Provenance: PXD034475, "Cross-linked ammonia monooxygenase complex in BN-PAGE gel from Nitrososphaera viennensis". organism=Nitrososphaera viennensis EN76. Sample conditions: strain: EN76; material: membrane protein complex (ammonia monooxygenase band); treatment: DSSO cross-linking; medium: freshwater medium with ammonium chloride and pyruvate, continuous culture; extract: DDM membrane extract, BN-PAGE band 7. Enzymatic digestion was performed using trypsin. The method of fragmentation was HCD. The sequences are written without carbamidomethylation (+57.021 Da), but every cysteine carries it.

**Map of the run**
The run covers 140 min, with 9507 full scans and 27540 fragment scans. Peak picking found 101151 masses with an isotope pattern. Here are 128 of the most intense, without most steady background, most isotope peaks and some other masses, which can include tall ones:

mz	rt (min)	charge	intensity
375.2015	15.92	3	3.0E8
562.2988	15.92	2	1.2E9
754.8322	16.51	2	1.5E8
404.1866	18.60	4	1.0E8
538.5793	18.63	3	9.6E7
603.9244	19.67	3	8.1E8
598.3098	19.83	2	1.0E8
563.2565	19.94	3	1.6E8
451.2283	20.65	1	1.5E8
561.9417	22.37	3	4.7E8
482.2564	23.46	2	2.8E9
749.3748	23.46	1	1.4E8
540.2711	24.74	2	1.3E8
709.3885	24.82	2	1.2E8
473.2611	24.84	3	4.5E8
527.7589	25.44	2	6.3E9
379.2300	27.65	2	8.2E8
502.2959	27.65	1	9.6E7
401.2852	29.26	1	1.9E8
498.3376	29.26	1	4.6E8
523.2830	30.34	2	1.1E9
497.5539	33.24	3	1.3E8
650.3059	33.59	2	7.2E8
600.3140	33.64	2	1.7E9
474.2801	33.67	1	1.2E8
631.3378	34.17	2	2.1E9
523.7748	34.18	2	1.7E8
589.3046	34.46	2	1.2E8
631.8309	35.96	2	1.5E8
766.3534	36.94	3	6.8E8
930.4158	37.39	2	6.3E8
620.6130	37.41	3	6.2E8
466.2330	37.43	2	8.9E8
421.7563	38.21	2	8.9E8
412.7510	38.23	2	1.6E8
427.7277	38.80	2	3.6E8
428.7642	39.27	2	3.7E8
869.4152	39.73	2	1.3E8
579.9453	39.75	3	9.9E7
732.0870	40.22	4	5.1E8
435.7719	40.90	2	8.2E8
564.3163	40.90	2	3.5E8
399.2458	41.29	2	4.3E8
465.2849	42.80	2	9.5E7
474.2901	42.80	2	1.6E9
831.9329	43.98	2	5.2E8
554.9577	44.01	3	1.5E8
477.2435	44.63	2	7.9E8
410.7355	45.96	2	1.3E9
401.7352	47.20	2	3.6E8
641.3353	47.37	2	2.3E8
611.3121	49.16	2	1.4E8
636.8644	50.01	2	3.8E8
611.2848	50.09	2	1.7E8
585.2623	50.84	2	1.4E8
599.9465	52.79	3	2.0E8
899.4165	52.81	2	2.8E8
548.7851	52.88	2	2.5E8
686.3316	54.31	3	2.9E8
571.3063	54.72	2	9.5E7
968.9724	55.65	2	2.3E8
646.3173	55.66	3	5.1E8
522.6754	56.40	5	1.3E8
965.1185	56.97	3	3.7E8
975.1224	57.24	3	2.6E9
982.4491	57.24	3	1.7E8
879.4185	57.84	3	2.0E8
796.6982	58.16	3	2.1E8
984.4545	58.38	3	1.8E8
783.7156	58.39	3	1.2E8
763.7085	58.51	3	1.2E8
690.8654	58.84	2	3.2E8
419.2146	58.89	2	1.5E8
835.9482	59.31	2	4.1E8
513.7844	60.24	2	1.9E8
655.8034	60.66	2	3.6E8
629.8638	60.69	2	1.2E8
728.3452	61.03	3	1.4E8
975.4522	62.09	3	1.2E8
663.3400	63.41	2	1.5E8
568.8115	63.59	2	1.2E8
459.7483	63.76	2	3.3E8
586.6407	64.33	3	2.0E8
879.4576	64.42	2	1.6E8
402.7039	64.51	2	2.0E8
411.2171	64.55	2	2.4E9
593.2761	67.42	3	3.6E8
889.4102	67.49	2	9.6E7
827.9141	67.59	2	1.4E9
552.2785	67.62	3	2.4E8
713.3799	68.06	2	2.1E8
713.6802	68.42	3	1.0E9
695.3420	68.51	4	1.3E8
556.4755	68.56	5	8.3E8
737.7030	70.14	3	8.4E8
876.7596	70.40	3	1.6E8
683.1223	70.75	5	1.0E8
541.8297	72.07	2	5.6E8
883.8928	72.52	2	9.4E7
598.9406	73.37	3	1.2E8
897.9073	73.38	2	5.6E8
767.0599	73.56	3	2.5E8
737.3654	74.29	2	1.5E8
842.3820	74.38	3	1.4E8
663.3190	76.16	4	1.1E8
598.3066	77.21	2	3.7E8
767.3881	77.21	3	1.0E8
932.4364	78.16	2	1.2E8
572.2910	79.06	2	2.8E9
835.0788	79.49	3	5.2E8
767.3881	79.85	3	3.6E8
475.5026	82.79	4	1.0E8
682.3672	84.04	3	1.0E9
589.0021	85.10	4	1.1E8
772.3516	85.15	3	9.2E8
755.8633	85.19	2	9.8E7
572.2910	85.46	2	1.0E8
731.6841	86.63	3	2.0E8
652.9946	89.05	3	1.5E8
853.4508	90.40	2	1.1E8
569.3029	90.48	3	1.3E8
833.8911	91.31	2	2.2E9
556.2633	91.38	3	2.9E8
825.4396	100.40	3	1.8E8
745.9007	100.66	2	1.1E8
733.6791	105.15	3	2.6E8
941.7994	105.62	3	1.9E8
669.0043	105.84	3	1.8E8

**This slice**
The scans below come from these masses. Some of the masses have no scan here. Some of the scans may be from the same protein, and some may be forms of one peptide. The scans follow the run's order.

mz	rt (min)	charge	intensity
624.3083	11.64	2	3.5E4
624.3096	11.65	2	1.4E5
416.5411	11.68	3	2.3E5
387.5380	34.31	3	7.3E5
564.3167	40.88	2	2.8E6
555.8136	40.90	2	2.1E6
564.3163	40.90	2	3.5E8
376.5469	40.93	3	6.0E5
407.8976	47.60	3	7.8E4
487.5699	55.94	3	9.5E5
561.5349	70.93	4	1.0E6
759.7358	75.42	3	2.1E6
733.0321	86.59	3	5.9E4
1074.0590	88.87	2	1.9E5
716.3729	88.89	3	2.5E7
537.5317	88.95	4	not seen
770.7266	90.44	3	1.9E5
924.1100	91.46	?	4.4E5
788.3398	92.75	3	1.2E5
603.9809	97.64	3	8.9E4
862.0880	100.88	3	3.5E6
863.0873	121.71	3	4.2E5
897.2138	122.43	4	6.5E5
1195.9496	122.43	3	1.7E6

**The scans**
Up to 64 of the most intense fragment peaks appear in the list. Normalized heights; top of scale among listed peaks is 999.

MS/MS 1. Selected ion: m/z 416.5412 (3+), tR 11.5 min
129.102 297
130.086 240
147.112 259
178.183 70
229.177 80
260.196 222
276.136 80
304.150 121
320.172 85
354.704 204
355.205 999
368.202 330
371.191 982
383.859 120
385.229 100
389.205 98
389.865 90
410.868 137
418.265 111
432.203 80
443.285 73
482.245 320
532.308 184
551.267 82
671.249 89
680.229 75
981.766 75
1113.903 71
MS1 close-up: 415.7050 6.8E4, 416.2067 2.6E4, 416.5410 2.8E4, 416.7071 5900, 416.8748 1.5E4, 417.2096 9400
Candidates, best first:
1) RGPGNSM[+15.9949]NTGLK, high, 98%
Labelled peaks:
* 368.202 = b4
* 482.245 = b5
* 129.102 = y1-H2O
* 147.112 = y1
* 130.086 = y1-NH3
* 260.196 = y2
* 532.308 = y5
* 410.868 = precursor-NH3+++
* 418.265 = y4
* 276.136 = b6-H2O++
* 432.203 = y8-NH3++

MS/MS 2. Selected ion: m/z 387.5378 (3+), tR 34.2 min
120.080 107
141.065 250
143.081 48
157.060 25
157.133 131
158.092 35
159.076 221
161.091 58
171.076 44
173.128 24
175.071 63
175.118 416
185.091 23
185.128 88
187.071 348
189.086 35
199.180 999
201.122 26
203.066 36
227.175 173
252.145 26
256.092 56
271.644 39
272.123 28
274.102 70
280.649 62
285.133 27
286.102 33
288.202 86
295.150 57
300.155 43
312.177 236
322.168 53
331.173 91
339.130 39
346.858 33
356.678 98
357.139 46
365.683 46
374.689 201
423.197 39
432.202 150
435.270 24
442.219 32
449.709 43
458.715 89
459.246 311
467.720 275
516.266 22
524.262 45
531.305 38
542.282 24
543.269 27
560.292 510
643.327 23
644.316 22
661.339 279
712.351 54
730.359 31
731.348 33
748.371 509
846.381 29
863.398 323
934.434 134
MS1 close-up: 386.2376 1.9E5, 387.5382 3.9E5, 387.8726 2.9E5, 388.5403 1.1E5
Candidates, best first:
1) LIADSTTFHR, high, 99%
Labelled peaks:
* 199.180 = a2
* 560.292 = y4
* 748.371 = y6
* 175.118 = y1
* 187.071 = internal AD
* 863.398 = y7
* 459.246 = y3
* 661.339 = y5
* 467.720 = y8++
* 312.177 = y2
* 159.076 = internal AD-CO
* 374.689 = y6++
* 227.175 = b2
* 432.202 = y7++
* 934.434 = y8
* 157.133 = internal IA-CO
* 120.080 = immonium F
* 331.173 = y5++
* 458.715 = y8-H2O++
* 185.128 = internal IA
* 274.102 = internal ADS
* 175.071 = internal DS-CO
* 280.649 = y4++
* 161.091 = internal ST-CO
* 295.150 = y2-NH3
* 256.092 = internal ADS-H2O
* 322.168 = y5-H2O++
* 365.683 = y6-H2O++
* 524.262 = y9++
* 171.076 = internal ST-H2O
* 300.155 = internal IAD
* 423.197 = y7-H2O++
* 271.644 = y4-H2O++
* 203.066 = internal DS
* 189.086 = internal ST
* 158.092 = y1-NH3
* 731.348 = y6-NH3
* 442.219 = y3-NH3
* 730.359 = y6-H2O
* 285.133 = internal FH
* 543.269 = y4-NH3
* 542.282 = y4-H2O
* 643.327 = y5-H2O
* 644.316 = y5-NH3

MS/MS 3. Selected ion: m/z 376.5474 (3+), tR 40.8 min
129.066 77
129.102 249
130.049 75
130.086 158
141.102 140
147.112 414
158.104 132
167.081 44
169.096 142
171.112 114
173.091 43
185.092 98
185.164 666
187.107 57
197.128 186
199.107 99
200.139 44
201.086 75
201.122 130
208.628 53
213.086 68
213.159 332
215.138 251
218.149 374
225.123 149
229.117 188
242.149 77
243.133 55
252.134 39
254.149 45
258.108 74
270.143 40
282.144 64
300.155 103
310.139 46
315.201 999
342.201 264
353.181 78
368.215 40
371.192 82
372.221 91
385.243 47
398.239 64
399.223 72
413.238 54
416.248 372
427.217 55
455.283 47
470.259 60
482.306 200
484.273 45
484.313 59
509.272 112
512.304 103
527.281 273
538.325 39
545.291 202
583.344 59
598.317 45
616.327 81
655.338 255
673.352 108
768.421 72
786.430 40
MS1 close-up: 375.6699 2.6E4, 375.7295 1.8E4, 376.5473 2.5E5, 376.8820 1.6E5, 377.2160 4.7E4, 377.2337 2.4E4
Candidates, best first:
1) LVELGAETPAK, high, 99%
Labelled peaks:
* 315.201 = y3
* 185.164 = a2
* 147.112 = y1
* 218.149 = y2
* 416.248 = y4
* 213.159 = b2
* 527.281 = y5-H2O
* 342.201 = b3
* 655.338 = y7-H2O
* 215.138 = internal EL-CO
* 129.102 = y1-H2O
* 545.291 = y5
* 229.117 = internal VE
* 130.086 = y1-NH3
* 225.123 = internal EL-H2O
* 169.096 = internal PA
* 141.102 = internal PA-CO
* 158.104 = y3++
* 201.122 = y2-NH3
* 171.112 = internal LG
* 673.352 = y7
* 300.155 = y6-NH3++
* 512.304 = b5
* 199.107 = internal TP
* 371.192 = internal ELGA
* 616.327 = y6
* 242.149 = internal LGA
* 129.066 = internal GA
* 201.086 = internal AE
* 258.108 = internal GAE
* 399.223 = y4-NH3
* 768.421 = y8-H2O
* 398.239 = y4-H2O
* 484.313 = a5
* 583.344 = b6
* 243.133 = internal EL
* 208.628 = y4++
* 455.283 = b4
* 598.317 = y6-H2O
* 200.139 = y2-H2O
* 173.091 = internal AE-CO
* 786.430 = y8
* 270.143 = internal TPA
* 252.134 = internal TPA-H2O

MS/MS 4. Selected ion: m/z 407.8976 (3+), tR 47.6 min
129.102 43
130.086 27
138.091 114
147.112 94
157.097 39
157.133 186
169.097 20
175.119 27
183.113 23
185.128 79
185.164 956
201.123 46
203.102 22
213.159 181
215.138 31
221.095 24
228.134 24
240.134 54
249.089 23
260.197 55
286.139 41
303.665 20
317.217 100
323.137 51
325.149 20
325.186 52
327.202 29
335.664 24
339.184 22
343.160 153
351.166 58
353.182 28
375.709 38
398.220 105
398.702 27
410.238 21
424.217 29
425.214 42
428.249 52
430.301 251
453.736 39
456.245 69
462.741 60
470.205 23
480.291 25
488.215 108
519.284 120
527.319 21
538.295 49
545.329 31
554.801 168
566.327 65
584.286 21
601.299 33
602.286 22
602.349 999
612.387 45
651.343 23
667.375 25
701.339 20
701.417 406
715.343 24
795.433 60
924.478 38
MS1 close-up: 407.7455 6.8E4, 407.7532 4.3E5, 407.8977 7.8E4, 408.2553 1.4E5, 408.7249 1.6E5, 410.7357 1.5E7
Candidates, best first: no reliable match

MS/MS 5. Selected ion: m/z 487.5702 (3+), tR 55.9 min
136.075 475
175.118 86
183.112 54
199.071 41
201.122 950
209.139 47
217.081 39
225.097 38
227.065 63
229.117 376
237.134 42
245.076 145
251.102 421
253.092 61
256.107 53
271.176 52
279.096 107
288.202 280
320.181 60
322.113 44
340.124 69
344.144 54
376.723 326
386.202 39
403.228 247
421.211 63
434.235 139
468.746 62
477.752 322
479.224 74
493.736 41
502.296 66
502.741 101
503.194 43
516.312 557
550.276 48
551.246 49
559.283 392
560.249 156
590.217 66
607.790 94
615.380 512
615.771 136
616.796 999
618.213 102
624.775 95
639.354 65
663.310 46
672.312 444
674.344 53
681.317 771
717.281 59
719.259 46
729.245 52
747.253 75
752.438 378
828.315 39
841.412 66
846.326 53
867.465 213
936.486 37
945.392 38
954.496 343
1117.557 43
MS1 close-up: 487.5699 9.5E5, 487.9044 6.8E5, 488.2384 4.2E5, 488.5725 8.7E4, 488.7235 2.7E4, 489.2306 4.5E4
Candidates, best first:
1) VEDYSDHVIDRL, high, 99%
Labelled peaks:
* 616.796 = y10++
* 201.122 = a2
* 681.317 = y11++
* 516.312 = y4
* 615.380 = y5
* 136.075 = immonium Y
* 672.312 = y11-H2O++
* 251.102 = internal YS
* 559.283 = y9++
* 752.438 = y6
* 229.117 = b2
* 954.496 = y8
* 376.723 = y6++
* 477.752 = y8++
* 288.202 = y2
* 403.228 = y3
* 867.465 = y7
* 245.076 = internal ED
* 434.235 = y7++
* 279.096 = internal DY
* 607.790 = y10-H2O++
* 340.124 = internal SDH
* 227.065 = internal ED-H2O
* 468.746 = y8-H2O++
* 253.092 = internal DH
* 344.144 = b3
* 846.326 = b7
* 271.176 = y2-NH3
* 550.276 = y9-H2O++
* 209.139 = internal HV-CO
* 322.113 = internal SDH-H2O
* 1117.557 = y9
* 237.134 = internal HV
* 386.202 = y3-NH3
* 828.315 = b7-H2O
* 217.081 = internal ED-CO
* 225.097 = internal DH-CO
* 945.392 = b8
* 936.486 = y8-H2O

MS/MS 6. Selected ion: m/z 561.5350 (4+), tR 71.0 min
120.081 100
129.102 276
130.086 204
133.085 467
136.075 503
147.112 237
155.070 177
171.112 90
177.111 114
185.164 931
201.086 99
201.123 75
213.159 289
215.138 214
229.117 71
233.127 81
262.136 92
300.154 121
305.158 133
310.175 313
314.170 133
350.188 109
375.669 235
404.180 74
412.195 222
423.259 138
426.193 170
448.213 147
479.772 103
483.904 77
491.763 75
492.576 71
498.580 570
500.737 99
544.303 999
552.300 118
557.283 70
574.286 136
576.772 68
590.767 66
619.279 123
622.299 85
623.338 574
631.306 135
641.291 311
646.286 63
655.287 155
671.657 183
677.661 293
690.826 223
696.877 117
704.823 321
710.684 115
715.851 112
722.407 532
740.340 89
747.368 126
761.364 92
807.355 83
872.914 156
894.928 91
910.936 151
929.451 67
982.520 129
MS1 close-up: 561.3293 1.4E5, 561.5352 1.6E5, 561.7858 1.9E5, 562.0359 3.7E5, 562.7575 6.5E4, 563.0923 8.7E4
Candidates, best first:
1) LVELGAETPAKNPYVAELYK with a calcium ion in place of two protons (+37.947 Da) (unlocalised), fairly high, 90%
Labelled peaks:
* 185.164 = a2
* 623.338 = y5
* 722.407 = y6
* 136.075 = immonium Y
* 310.175 = y2
* 677.661 = y18+++
* 213.159 = b2
* 129.102 = y1-H2O
* 147.112 = y1
* 130.086 = y1-NH3
* 910.936 = b17++
* 423.259 = y3
* 574.286 = b11++
* 631.306 = b12++
* 314.170 = internal AEL
* 982.520 = y8
* 300.154 = internal ELG
* 552.300 = y4
* 696.877 = y12++
* 710.684 = y19+++
* 201.086 = internal AE
* 761.364 = b14++
* 894.928 = y16++
* 171.112 = internal LG
* 622.299 = b12-H2O++
* 491.763 = y8++
* 201.123 = internal VE-CO
* 229.117 = internal VE
* 557.283 = precursor-NH3++++

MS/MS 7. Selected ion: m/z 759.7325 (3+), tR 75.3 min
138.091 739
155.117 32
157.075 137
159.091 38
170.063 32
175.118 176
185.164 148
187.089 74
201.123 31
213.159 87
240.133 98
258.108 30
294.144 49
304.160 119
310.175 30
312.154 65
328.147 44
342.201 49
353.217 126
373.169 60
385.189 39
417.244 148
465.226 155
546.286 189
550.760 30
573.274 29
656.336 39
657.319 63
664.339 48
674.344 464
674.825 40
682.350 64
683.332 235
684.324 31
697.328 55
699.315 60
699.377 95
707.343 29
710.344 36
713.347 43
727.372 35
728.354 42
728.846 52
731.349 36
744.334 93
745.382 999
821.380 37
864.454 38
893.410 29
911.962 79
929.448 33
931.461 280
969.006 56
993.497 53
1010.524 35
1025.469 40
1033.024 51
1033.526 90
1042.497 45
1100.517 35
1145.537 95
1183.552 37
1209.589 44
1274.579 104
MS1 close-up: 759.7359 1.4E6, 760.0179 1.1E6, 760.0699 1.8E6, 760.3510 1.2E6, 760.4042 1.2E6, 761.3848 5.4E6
Candidates, best first: no reliable match

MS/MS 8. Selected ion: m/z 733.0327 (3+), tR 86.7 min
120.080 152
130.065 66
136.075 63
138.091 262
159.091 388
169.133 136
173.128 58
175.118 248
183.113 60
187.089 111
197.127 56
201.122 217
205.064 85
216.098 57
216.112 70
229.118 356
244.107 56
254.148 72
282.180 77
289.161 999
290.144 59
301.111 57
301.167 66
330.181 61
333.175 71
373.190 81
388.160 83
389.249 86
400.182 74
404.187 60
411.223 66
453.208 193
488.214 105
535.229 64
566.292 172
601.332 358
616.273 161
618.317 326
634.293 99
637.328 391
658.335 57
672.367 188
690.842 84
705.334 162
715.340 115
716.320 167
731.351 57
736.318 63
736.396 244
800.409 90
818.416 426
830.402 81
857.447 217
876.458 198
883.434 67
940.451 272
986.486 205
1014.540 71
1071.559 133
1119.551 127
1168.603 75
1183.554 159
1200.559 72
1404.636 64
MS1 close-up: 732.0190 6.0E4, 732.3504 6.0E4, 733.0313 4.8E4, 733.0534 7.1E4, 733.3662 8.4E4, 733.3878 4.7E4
Candidates, best first:
1) YSHFVALPVGWGM[+15.9949]VAIYDR, high, 99%
Labelled peaks:
* 818.416 = b7
* 637.328 = y5
* 159.091 = immonium W
* 940.451 = y8
* 175.118 = y1
* 736.396 = y6
* 876.458 = y8-CH4SO
* 453.208 = y3
* 566.292 = y4
* 705.334 = b6
* 1183.554 = y10
* 120.080 = immonium F
* 1071.559 = b10
* 1119.551 = y10-CH4SO
* 634.293 = b5
* 800.409 = b7-H2O
* 388.160 = b3
* 282.180 = internal ALP
* 254.148 = internal PVG
* 1014.540 = b9
* 883.434 = y7
* 535.229 = b4
* 136.075 = immonium Y
* 290.144 = y2
* 731.351 = b13++

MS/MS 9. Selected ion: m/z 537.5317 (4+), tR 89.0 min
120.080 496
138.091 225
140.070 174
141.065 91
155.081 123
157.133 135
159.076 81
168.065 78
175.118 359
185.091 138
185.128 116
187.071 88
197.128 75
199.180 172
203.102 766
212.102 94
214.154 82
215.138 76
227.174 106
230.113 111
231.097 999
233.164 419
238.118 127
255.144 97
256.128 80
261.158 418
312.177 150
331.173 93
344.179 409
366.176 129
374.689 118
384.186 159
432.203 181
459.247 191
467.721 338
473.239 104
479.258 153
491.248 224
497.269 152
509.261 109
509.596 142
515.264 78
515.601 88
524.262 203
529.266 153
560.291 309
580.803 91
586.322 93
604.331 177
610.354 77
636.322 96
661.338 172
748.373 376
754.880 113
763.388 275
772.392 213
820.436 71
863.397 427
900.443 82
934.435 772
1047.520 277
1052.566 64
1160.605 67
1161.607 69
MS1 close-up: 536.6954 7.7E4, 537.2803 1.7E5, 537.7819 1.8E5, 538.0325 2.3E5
Relative to scan 2, this peptide measures about 986.51 Da heavier. Recurring here: scan 2's y5++, y6, y6++, y7, y7++, y8, y8++ and y9++.
Candidates, best first:
1) TELFLPGTQLIADSTTFHR, high, 99%
Labelled peaks:
* 231.097 = b2
* 934.435 = y8
* 203.102 = a2
* 120.080 = immonium F
* 863.397 = y7
* 233.164 = internal LF-CO
* 261.158 = internal LF
* 344.179 = b3
* 748.373 = y6
* 175.118 = y1
* 467.721 = y8++
* 560.291 = y4
* 1047.520 = y9
* 763.388 = y14-H2O++
* 491.248 = b4
* 772.392 = y14++
* 524.262 = y9++
* 459.247 = y3
* 432.203 = y7++
* 604.331 = b5
* 199.180 = internal LI-CO
* 661.338 = y5
* 384.186 = internal PGTQ
* 497.269 = internal PGTQL
* 312.177 = y2
* 157.133 = internal IA-CO
* 366.176 = y6-NH3++
* 238.118 = internal PGT-H2O
* 155.081 = internal PG
* 374.689 = y6++
* 185.128 = internal IA
* 230.113 = internal TQ
* 227.174 = internal LI
* 473.239 = b4-H2O
* 636.322 = y11-NH3++
* 212.102 = internal TQ-H2O
* 586.322 = b5-H2O
* 331.173 = y5++
* 580.803 = y10++
* 141.065 = internal GT-H2O
* 515.601 = y14+++ iso1
* 187.071 = internal AD
* 159.076 = internal GT
* 256.128 = internal PGT
* 515.264 = y14+++
* 610.354 = internal PGTQLI
* 1161.607 = y10 iso1
* 1160.605 = y10

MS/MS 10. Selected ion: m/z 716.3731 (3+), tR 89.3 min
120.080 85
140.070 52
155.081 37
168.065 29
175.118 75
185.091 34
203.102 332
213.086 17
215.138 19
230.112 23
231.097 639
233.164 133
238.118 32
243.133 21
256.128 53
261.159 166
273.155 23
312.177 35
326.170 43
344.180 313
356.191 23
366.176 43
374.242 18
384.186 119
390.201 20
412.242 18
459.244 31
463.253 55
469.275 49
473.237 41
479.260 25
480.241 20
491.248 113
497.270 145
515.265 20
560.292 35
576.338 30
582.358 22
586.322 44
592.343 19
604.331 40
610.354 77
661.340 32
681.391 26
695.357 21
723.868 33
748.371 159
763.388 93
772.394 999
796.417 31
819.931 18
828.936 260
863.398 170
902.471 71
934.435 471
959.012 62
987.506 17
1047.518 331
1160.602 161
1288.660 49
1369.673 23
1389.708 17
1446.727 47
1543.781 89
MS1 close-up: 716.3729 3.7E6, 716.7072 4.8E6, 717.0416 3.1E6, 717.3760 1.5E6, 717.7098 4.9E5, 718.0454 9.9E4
Same neutral mass as scan 9, at another charge and at about the same time. Recurring here: scan 9's y4, y5, y6, y7, y8, y9, y10 and y14++.
Candidates, best first:
1) TELFLPGTQLIADSTTFHR, high, 99%
Labelled peaks:
* 772.394 = y14++
* 231.097 = b2
* 934.435 = y8
* 203.102 = a2
* 1047.518 = y9
* 344.180 = b3
* 828.936 = y15++
* 863.398 = y7
* 261.159 = internal LF
* 1160.602 = y10
* 748.371 = y6
* 497.270 = internal PGTQL
* 233.164 = internal LF-CO
* 384.186 = internal PGTQ
* 491.248 = b4
* 763.388 = y14-H2O++
* 1543.781 = y14
* 120.080 = immonium F
* 610.354 = internal PGTQLI
* 175.118 = y1
* 902.471 = y16++
* 959.012 = y17++
* 463.253 = a4
* 256.128 = internal PGT
* 1288.660 = y11
* 1446.727 = y13
* 586.322 = b5-H2O
* 326.170 = b3-H2O
* 366.176 = y6-NH3++
* 473.237 = b4-H2O
* 604.331 = b5
* 155.081 = internal PG
* 312.177 = y2
* 560.292 = y4
* 723.868 = y13++
* 238.118 = internal PGT-H2O
* 661.340 = y5
* 459.244 = y3
* 576.338 = a5
* 230.112 = internal TQ
* 243.133 = internal EL
* 695.357 = y12++
* 390.201 = internal ELF
* 215.138 = internal EL-CO
* 819.931 = y15-H2O++
* 374.242 = internal LFL
* 987.506 = b9
* 213.086 = b2-H2O
* 1389.708 = y12

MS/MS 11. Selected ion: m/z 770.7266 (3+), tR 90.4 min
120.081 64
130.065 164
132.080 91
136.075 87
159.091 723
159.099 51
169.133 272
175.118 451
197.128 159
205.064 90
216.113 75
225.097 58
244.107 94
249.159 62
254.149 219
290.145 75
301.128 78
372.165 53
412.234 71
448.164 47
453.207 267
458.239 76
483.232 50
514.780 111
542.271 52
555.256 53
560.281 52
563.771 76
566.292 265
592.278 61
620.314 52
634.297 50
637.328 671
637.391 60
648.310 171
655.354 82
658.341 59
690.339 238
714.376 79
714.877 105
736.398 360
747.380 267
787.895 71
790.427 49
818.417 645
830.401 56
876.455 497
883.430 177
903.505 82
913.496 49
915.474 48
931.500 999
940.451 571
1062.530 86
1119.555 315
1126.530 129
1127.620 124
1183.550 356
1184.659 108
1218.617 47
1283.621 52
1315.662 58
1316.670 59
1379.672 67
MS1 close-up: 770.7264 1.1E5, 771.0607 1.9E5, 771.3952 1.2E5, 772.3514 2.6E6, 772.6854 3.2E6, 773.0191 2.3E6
Relative to scan 8, this peptide measures about 113.08 Da heavier. The peaks in common include that scan's y2, y3, y4, y5, y6, y7, y8 and y10. Shifted by that mass: scan 8's b4 to 648.310 (b5 here), b5 to 747.380 (b6 here), b6 to 818.417 (b7 here), b7 to 931.500 (b8 here), b9 to 1127.620 (b10 here).
Candidates, best first:
1) LYSHFVALPVGWGM[+15.9949]VAIYDR, high, 99%
Labelled peaks:
* 931.500 = b8
* 159.091 = immonium W
* 637.328 = y5
* 818.417 = b7
* 940.451 = y8
* 876.455 = y8-CH4SO
* 175.118 = y1
* 736.398 = y6
* 1183.550 = y10
* 1119.555 = y10-CH4SO
* 169.133 = internal PV-CO
* 453.207 = y3
* 747.380 = b6
* 566.292 = y4
* 690.339 = y12++
* 254.149 = internal PVG
* 883.430 = y7
* 648.310 = b5
* 197.128 = internal PV
* 1126.530 = y9
* 1127.620 = b10
* 514.780 = b9++
* 714.877 = b13++ iso1
* 244.107 = internal GW
* 205.064 = internal GM[+15.9949]
* 136.075 = immonium Y
* 1062.530 = y9-CH4SO
* 903.505 = a8
* 714.376 = b13++
* 301.128 = internal GWG
* 563.771 = y9++
* 216.113 = internal GW-CO
* 290.145 = y2
* 787.895 = b14++
* 1379.672 = y12
* 120.081 = immonium F
* 249.159 = a2
* 592.278 = y10++
* 658.341 = y12-CH4SO++
* 225.097 = internal SH
* 372.165 = internal SHF
* 555.256 = y9-NH3++
* 620.314 = a5
* 560.281 = y10-CH4SO++
* 483.232 = b4-H2O
* 790.427 = a7
* 913.496 = b8-H2O
* 448.164 = internal GWGM[+15.9949]
* 1218.617 = y11-CH4SO

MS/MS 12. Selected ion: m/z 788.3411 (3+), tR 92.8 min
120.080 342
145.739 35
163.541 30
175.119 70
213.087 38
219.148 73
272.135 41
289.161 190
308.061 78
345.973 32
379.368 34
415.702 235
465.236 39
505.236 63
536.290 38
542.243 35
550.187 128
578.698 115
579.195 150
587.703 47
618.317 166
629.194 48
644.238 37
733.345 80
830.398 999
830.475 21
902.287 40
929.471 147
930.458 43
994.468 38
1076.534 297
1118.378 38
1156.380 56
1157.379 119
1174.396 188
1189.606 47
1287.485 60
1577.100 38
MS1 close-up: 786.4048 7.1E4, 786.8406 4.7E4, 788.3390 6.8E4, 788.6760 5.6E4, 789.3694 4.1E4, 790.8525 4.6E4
Candidates, best first: unassigned

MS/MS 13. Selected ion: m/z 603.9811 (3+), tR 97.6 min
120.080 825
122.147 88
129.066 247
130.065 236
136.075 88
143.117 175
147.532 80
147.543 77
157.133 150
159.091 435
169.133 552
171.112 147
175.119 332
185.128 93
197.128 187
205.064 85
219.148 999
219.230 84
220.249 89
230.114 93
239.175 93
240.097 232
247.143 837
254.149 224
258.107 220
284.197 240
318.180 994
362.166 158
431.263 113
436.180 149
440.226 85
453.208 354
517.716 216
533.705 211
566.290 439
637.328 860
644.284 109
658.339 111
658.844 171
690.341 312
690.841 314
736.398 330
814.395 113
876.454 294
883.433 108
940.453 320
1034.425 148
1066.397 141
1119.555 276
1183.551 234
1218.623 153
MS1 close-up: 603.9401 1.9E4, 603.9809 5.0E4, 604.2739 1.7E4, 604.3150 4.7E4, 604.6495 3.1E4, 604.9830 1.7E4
Relative to scan 8, the neutral mass is about 387.15 Da lighter. The peaks in common include scan 8's y1, y3, y4, y5, y6, y7, y8 and y10. Moved by the same mass: that scan's b5 to 247.143 (b2 here), b6 to 318.180 (b3 here), b7 to 431.263 (b4 here).
Candidates, best first:
1) FVALPVGWGM[+15.9949]VAIYDR, high, 99%
Labelled peaks:
* 219.148 = a2
* 318.180 = b3
* 637.328 = y5
* 247.143 = b2
* 120.080 = immonium F
* 169.133 = internal PV-CO
* 566.290 = y4
* 159.091 = immonium W
* 453.208 = y3
* 175.119 = y1
* 736.398 = y6
* 940.453 = y8
* 690.841 = y12++ iso1
* 690.341 = y12++
* 876.454 = y8-CH4SO
* 1119.555 = y10-CH4SO
* 284.197 = internal VAL
* 1183.551 = y10
* 254.149 = internal PVG
* 197.128 = internal PV
* 143.117 = internal VA-CO
* 658.844 = y12-CH4SO++ iso1
* 1218.623 = y11-CH4SO
* 157.133 = internal AL-CO
* 436.180 = y3-NH3
* 171.112 = internal VA
* 431.263 = b4
* 658.339 = y12-CH4SO++
* 644.284 = internal PVGWGM[+15.9949]
* 883.433 = y7
* 185.128 = internal AL
* 136.075 = immonium Y
* 440.226 = internal PVGW
* 205.064 = internal GM[+15.9949]

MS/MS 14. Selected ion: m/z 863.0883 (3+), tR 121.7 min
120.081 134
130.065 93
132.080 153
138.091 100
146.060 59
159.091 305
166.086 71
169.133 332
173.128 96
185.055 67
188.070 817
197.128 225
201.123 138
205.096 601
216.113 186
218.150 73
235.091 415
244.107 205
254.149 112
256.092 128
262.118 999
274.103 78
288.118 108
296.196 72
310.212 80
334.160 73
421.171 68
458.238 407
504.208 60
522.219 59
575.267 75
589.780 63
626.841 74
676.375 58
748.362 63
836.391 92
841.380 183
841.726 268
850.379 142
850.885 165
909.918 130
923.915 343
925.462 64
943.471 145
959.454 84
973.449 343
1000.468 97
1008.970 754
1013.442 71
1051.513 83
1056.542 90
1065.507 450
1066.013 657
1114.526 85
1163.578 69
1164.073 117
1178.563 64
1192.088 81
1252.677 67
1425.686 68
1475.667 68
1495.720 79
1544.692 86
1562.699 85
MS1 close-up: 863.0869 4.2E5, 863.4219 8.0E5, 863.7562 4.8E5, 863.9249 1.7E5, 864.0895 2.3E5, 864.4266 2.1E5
Candidates, best first:
1) DSAFTPAHWWLYSHFVALPVGW, high, 99%
Labelled peaks:
* 262.118 = y2
* 1008.970 = b17++
* 1066.013 = b18++ iso1
* 205.096 = y1
* 1065.507 = b18++
* 458.238 = y4
* 923.915 = b15++
* 973.449 = b16++
* 169.133 = internal PV-CO
* 159.091 = immonium W
* 197.128 = internal PV
* 244.107 = y2-H2O
* 841.380 = b14-H2O++
* 850.885 = b14++ iso1
* 850.379 = b14++
* 120.081 = immonium F
* 256.092 = b3-H2O
* 1164.073 = b20++ iso1
* 254.149 = internal PVG
* 1544.692 = b13-H2O
* 1562.699 = b13
* 1192.088 = b21++
* 310.212 = internal LPV
* 274.103 = b3
* 1013.442 = b9
* 1163.578 = b20++
* 421.171 = b4
* 1475.667 = b12
* 185.055 = b2-H2O
* 504.208 = b5-H2O
* 522.219 = b5

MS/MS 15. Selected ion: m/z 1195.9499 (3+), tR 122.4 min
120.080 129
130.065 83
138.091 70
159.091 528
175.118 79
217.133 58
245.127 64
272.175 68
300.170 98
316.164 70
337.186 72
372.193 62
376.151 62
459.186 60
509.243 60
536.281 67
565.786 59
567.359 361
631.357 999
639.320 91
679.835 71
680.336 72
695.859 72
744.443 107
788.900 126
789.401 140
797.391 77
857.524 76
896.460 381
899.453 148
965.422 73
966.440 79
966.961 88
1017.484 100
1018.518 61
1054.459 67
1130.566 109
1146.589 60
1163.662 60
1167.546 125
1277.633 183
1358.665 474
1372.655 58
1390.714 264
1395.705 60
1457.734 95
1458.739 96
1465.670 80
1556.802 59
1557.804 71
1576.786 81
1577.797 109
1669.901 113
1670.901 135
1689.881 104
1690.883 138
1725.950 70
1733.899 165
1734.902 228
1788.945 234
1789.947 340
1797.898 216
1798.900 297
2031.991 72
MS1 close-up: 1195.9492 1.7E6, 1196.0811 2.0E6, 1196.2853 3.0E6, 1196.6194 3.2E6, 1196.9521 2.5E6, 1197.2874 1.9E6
Candidates, best first:
1) IFTVHGTNM[+15.9949]LFLWLVPFASGM[+31.9898]GNYLIPIMVR, very low, 20%
2) IFTVHGTNM[+15.9949]LFLWLVPFASGMGNYLIPIM[+31.9898]VR, very low, 15%
Labelled peaks for the leading candidate:
* 159.091 = immonium W
* 1789.947 = b15 iso1
* 1798.900 = y16 iso1
* 1390.714 = b12
* 1788.945 = b15
* 1797.898 = y16
* 1277.633 = b11
* 899.453 = y16++
* 789.401 = b13++ iso1
* 1690.883 = b14 iso1
* 120.080 = immonium F
* 788.900 = b13++
* 1130.566 = b10
* 1577.797 = b13 iso1
* 1689.881 = b14
* 1017.484 = b9
* 1457.734 = y25-NH3++
* 639.320 = b11++
* 1576.786 = b13
* 175.118 = y1
* 695.859 = b12++
* 316.164 = internal PFA
* 1395.705 = y12
* 1146.589 = y20-NH3++
* 509.243 = b9++
* 565.786 = b10++

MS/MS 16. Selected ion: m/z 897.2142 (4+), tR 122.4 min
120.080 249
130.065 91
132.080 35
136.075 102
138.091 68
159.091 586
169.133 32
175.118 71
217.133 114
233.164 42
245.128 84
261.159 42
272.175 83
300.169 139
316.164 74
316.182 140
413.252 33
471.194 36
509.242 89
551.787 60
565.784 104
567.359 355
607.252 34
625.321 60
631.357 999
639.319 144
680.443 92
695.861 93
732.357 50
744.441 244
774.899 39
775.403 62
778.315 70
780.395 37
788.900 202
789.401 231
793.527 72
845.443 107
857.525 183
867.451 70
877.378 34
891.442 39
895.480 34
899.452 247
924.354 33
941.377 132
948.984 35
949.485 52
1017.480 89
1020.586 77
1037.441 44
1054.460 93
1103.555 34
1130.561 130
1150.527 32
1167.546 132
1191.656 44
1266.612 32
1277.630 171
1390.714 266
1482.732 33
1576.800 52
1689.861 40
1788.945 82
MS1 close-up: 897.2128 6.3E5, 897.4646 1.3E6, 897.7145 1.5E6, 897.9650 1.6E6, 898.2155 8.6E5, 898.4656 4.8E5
Candidates, best first:
1) IFTVHGTNM[+15.9949]LFLWLVPFASGM[+31.9898]GNYLIPIMVR, very low, 20%
2) IFTVHGTNM[+15.9949]LFLWLVPFASGMGNYLIPIM[+31.9898]VR, very low, 15%
Labelled peaks for the leading candidate:
* 159.091 = immonium W
* 1390.714 = b12
* 120.080 = immonium F
* 899.452 = y16++
* 789.401 = b13++ iso1
* 788.900 = b13++
* 1277.630 = b11
* 639.319 = b11++
* 300.169 = internal LW
* 1130.561 = b10
* 217.133 = internal PF-CO
* 845.443 = b14++
* 565.784 = b10++
* 136.075 = immonium Y
* 695.861 = b12++
* 509.242 = b9++
* 1017.480 = b9
* 245.128 = internal PF
* 272.175 = internal LW-CO
* 1788.945 = b15
* 316.164 = internal PFA
* 175.118 = y1
* 949.485 = y17++ iso1
* 1576.800 = b13
* 261.159 = b2
* 233.164 = a2
* 1689.861 = b14
* 948.984 = y17++
* 413.252 = internal LWL
* 1482.732 = y13

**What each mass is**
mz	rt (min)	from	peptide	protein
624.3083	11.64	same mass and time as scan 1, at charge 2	RGPGNSM[+15.9949]NTGLK	amoC6
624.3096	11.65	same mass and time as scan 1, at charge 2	RGPGNSM[+15.9949]NTGLK	amoC6
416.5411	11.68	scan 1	RGPGNSM[+15.9949]NTGLK	amoC6
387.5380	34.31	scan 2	LIADSTTFHR	coxA1
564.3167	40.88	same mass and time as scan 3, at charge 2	LVELGAETPAK	amoC6
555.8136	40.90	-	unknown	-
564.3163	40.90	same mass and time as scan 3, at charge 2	LVELGAETPAK	amoC6
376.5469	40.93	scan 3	LVELGAETPAK	amoC6
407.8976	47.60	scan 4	unknown	-
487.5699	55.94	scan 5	VEDYSDHVIDRL	tgtA
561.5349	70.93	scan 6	LVELGAETPAKNPYVAELYK and a calcium ion in place of two protons (+37.947 Da), position not fixed by the fragments	amoC6
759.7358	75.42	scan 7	unknown	-
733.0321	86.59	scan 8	YSHFVALPVGWGM[+15.9949]VAIYDR	amoC6
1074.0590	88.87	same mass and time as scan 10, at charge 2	TELFLPGTQLIADSTTFHR	coxA1
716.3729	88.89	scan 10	TELFLPGTQLIADSTTFHR	coxA1
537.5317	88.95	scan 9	TELFLPGTQLIADSTTFHR	coxA1
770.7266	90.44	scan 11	LYSHFVALPVGWGM[+15.9949]VAIYDR	amoC6
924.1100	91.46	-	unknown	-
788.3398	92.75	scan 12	unknown	-
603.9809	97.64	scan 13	FVALPVGWGM[+15.9949]VAIYDR	amoC6
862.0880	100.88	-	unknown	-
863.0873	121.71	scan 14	DSAFTPAHWWLYSHFVALPVGW	amoC6
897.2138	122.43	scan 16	IFTVHGTNM[+15.9949]LFLWLVPFASGM[+31.9898]GNYLIPIMVR (only a guess)	coxA1, if the peptide is right
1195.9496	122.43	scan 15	IFTVHGTNM[+15.9949]LFLWLVPFASGM[+31.9898]GNYLIPIMVR (only a guess)	coxA1, if the peptide is right

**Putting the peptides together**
- Scans 1, 3, 6, 8, 11, 13 and 14: 7 peptides of Ammonia monooxygenase, subunit C (amoC6, A0A060HNS7). These scans cover residues 51-80, 86-97 and 155-174 of its 187 residues.
- Scans 2, 9 and 10: 2 peptides of Heme-copper oxidase subunit I (coxA1, A0A060HUC8). These scans cover residues 37-55 of its 497 residues. Scans 15 and 16 may belong here too.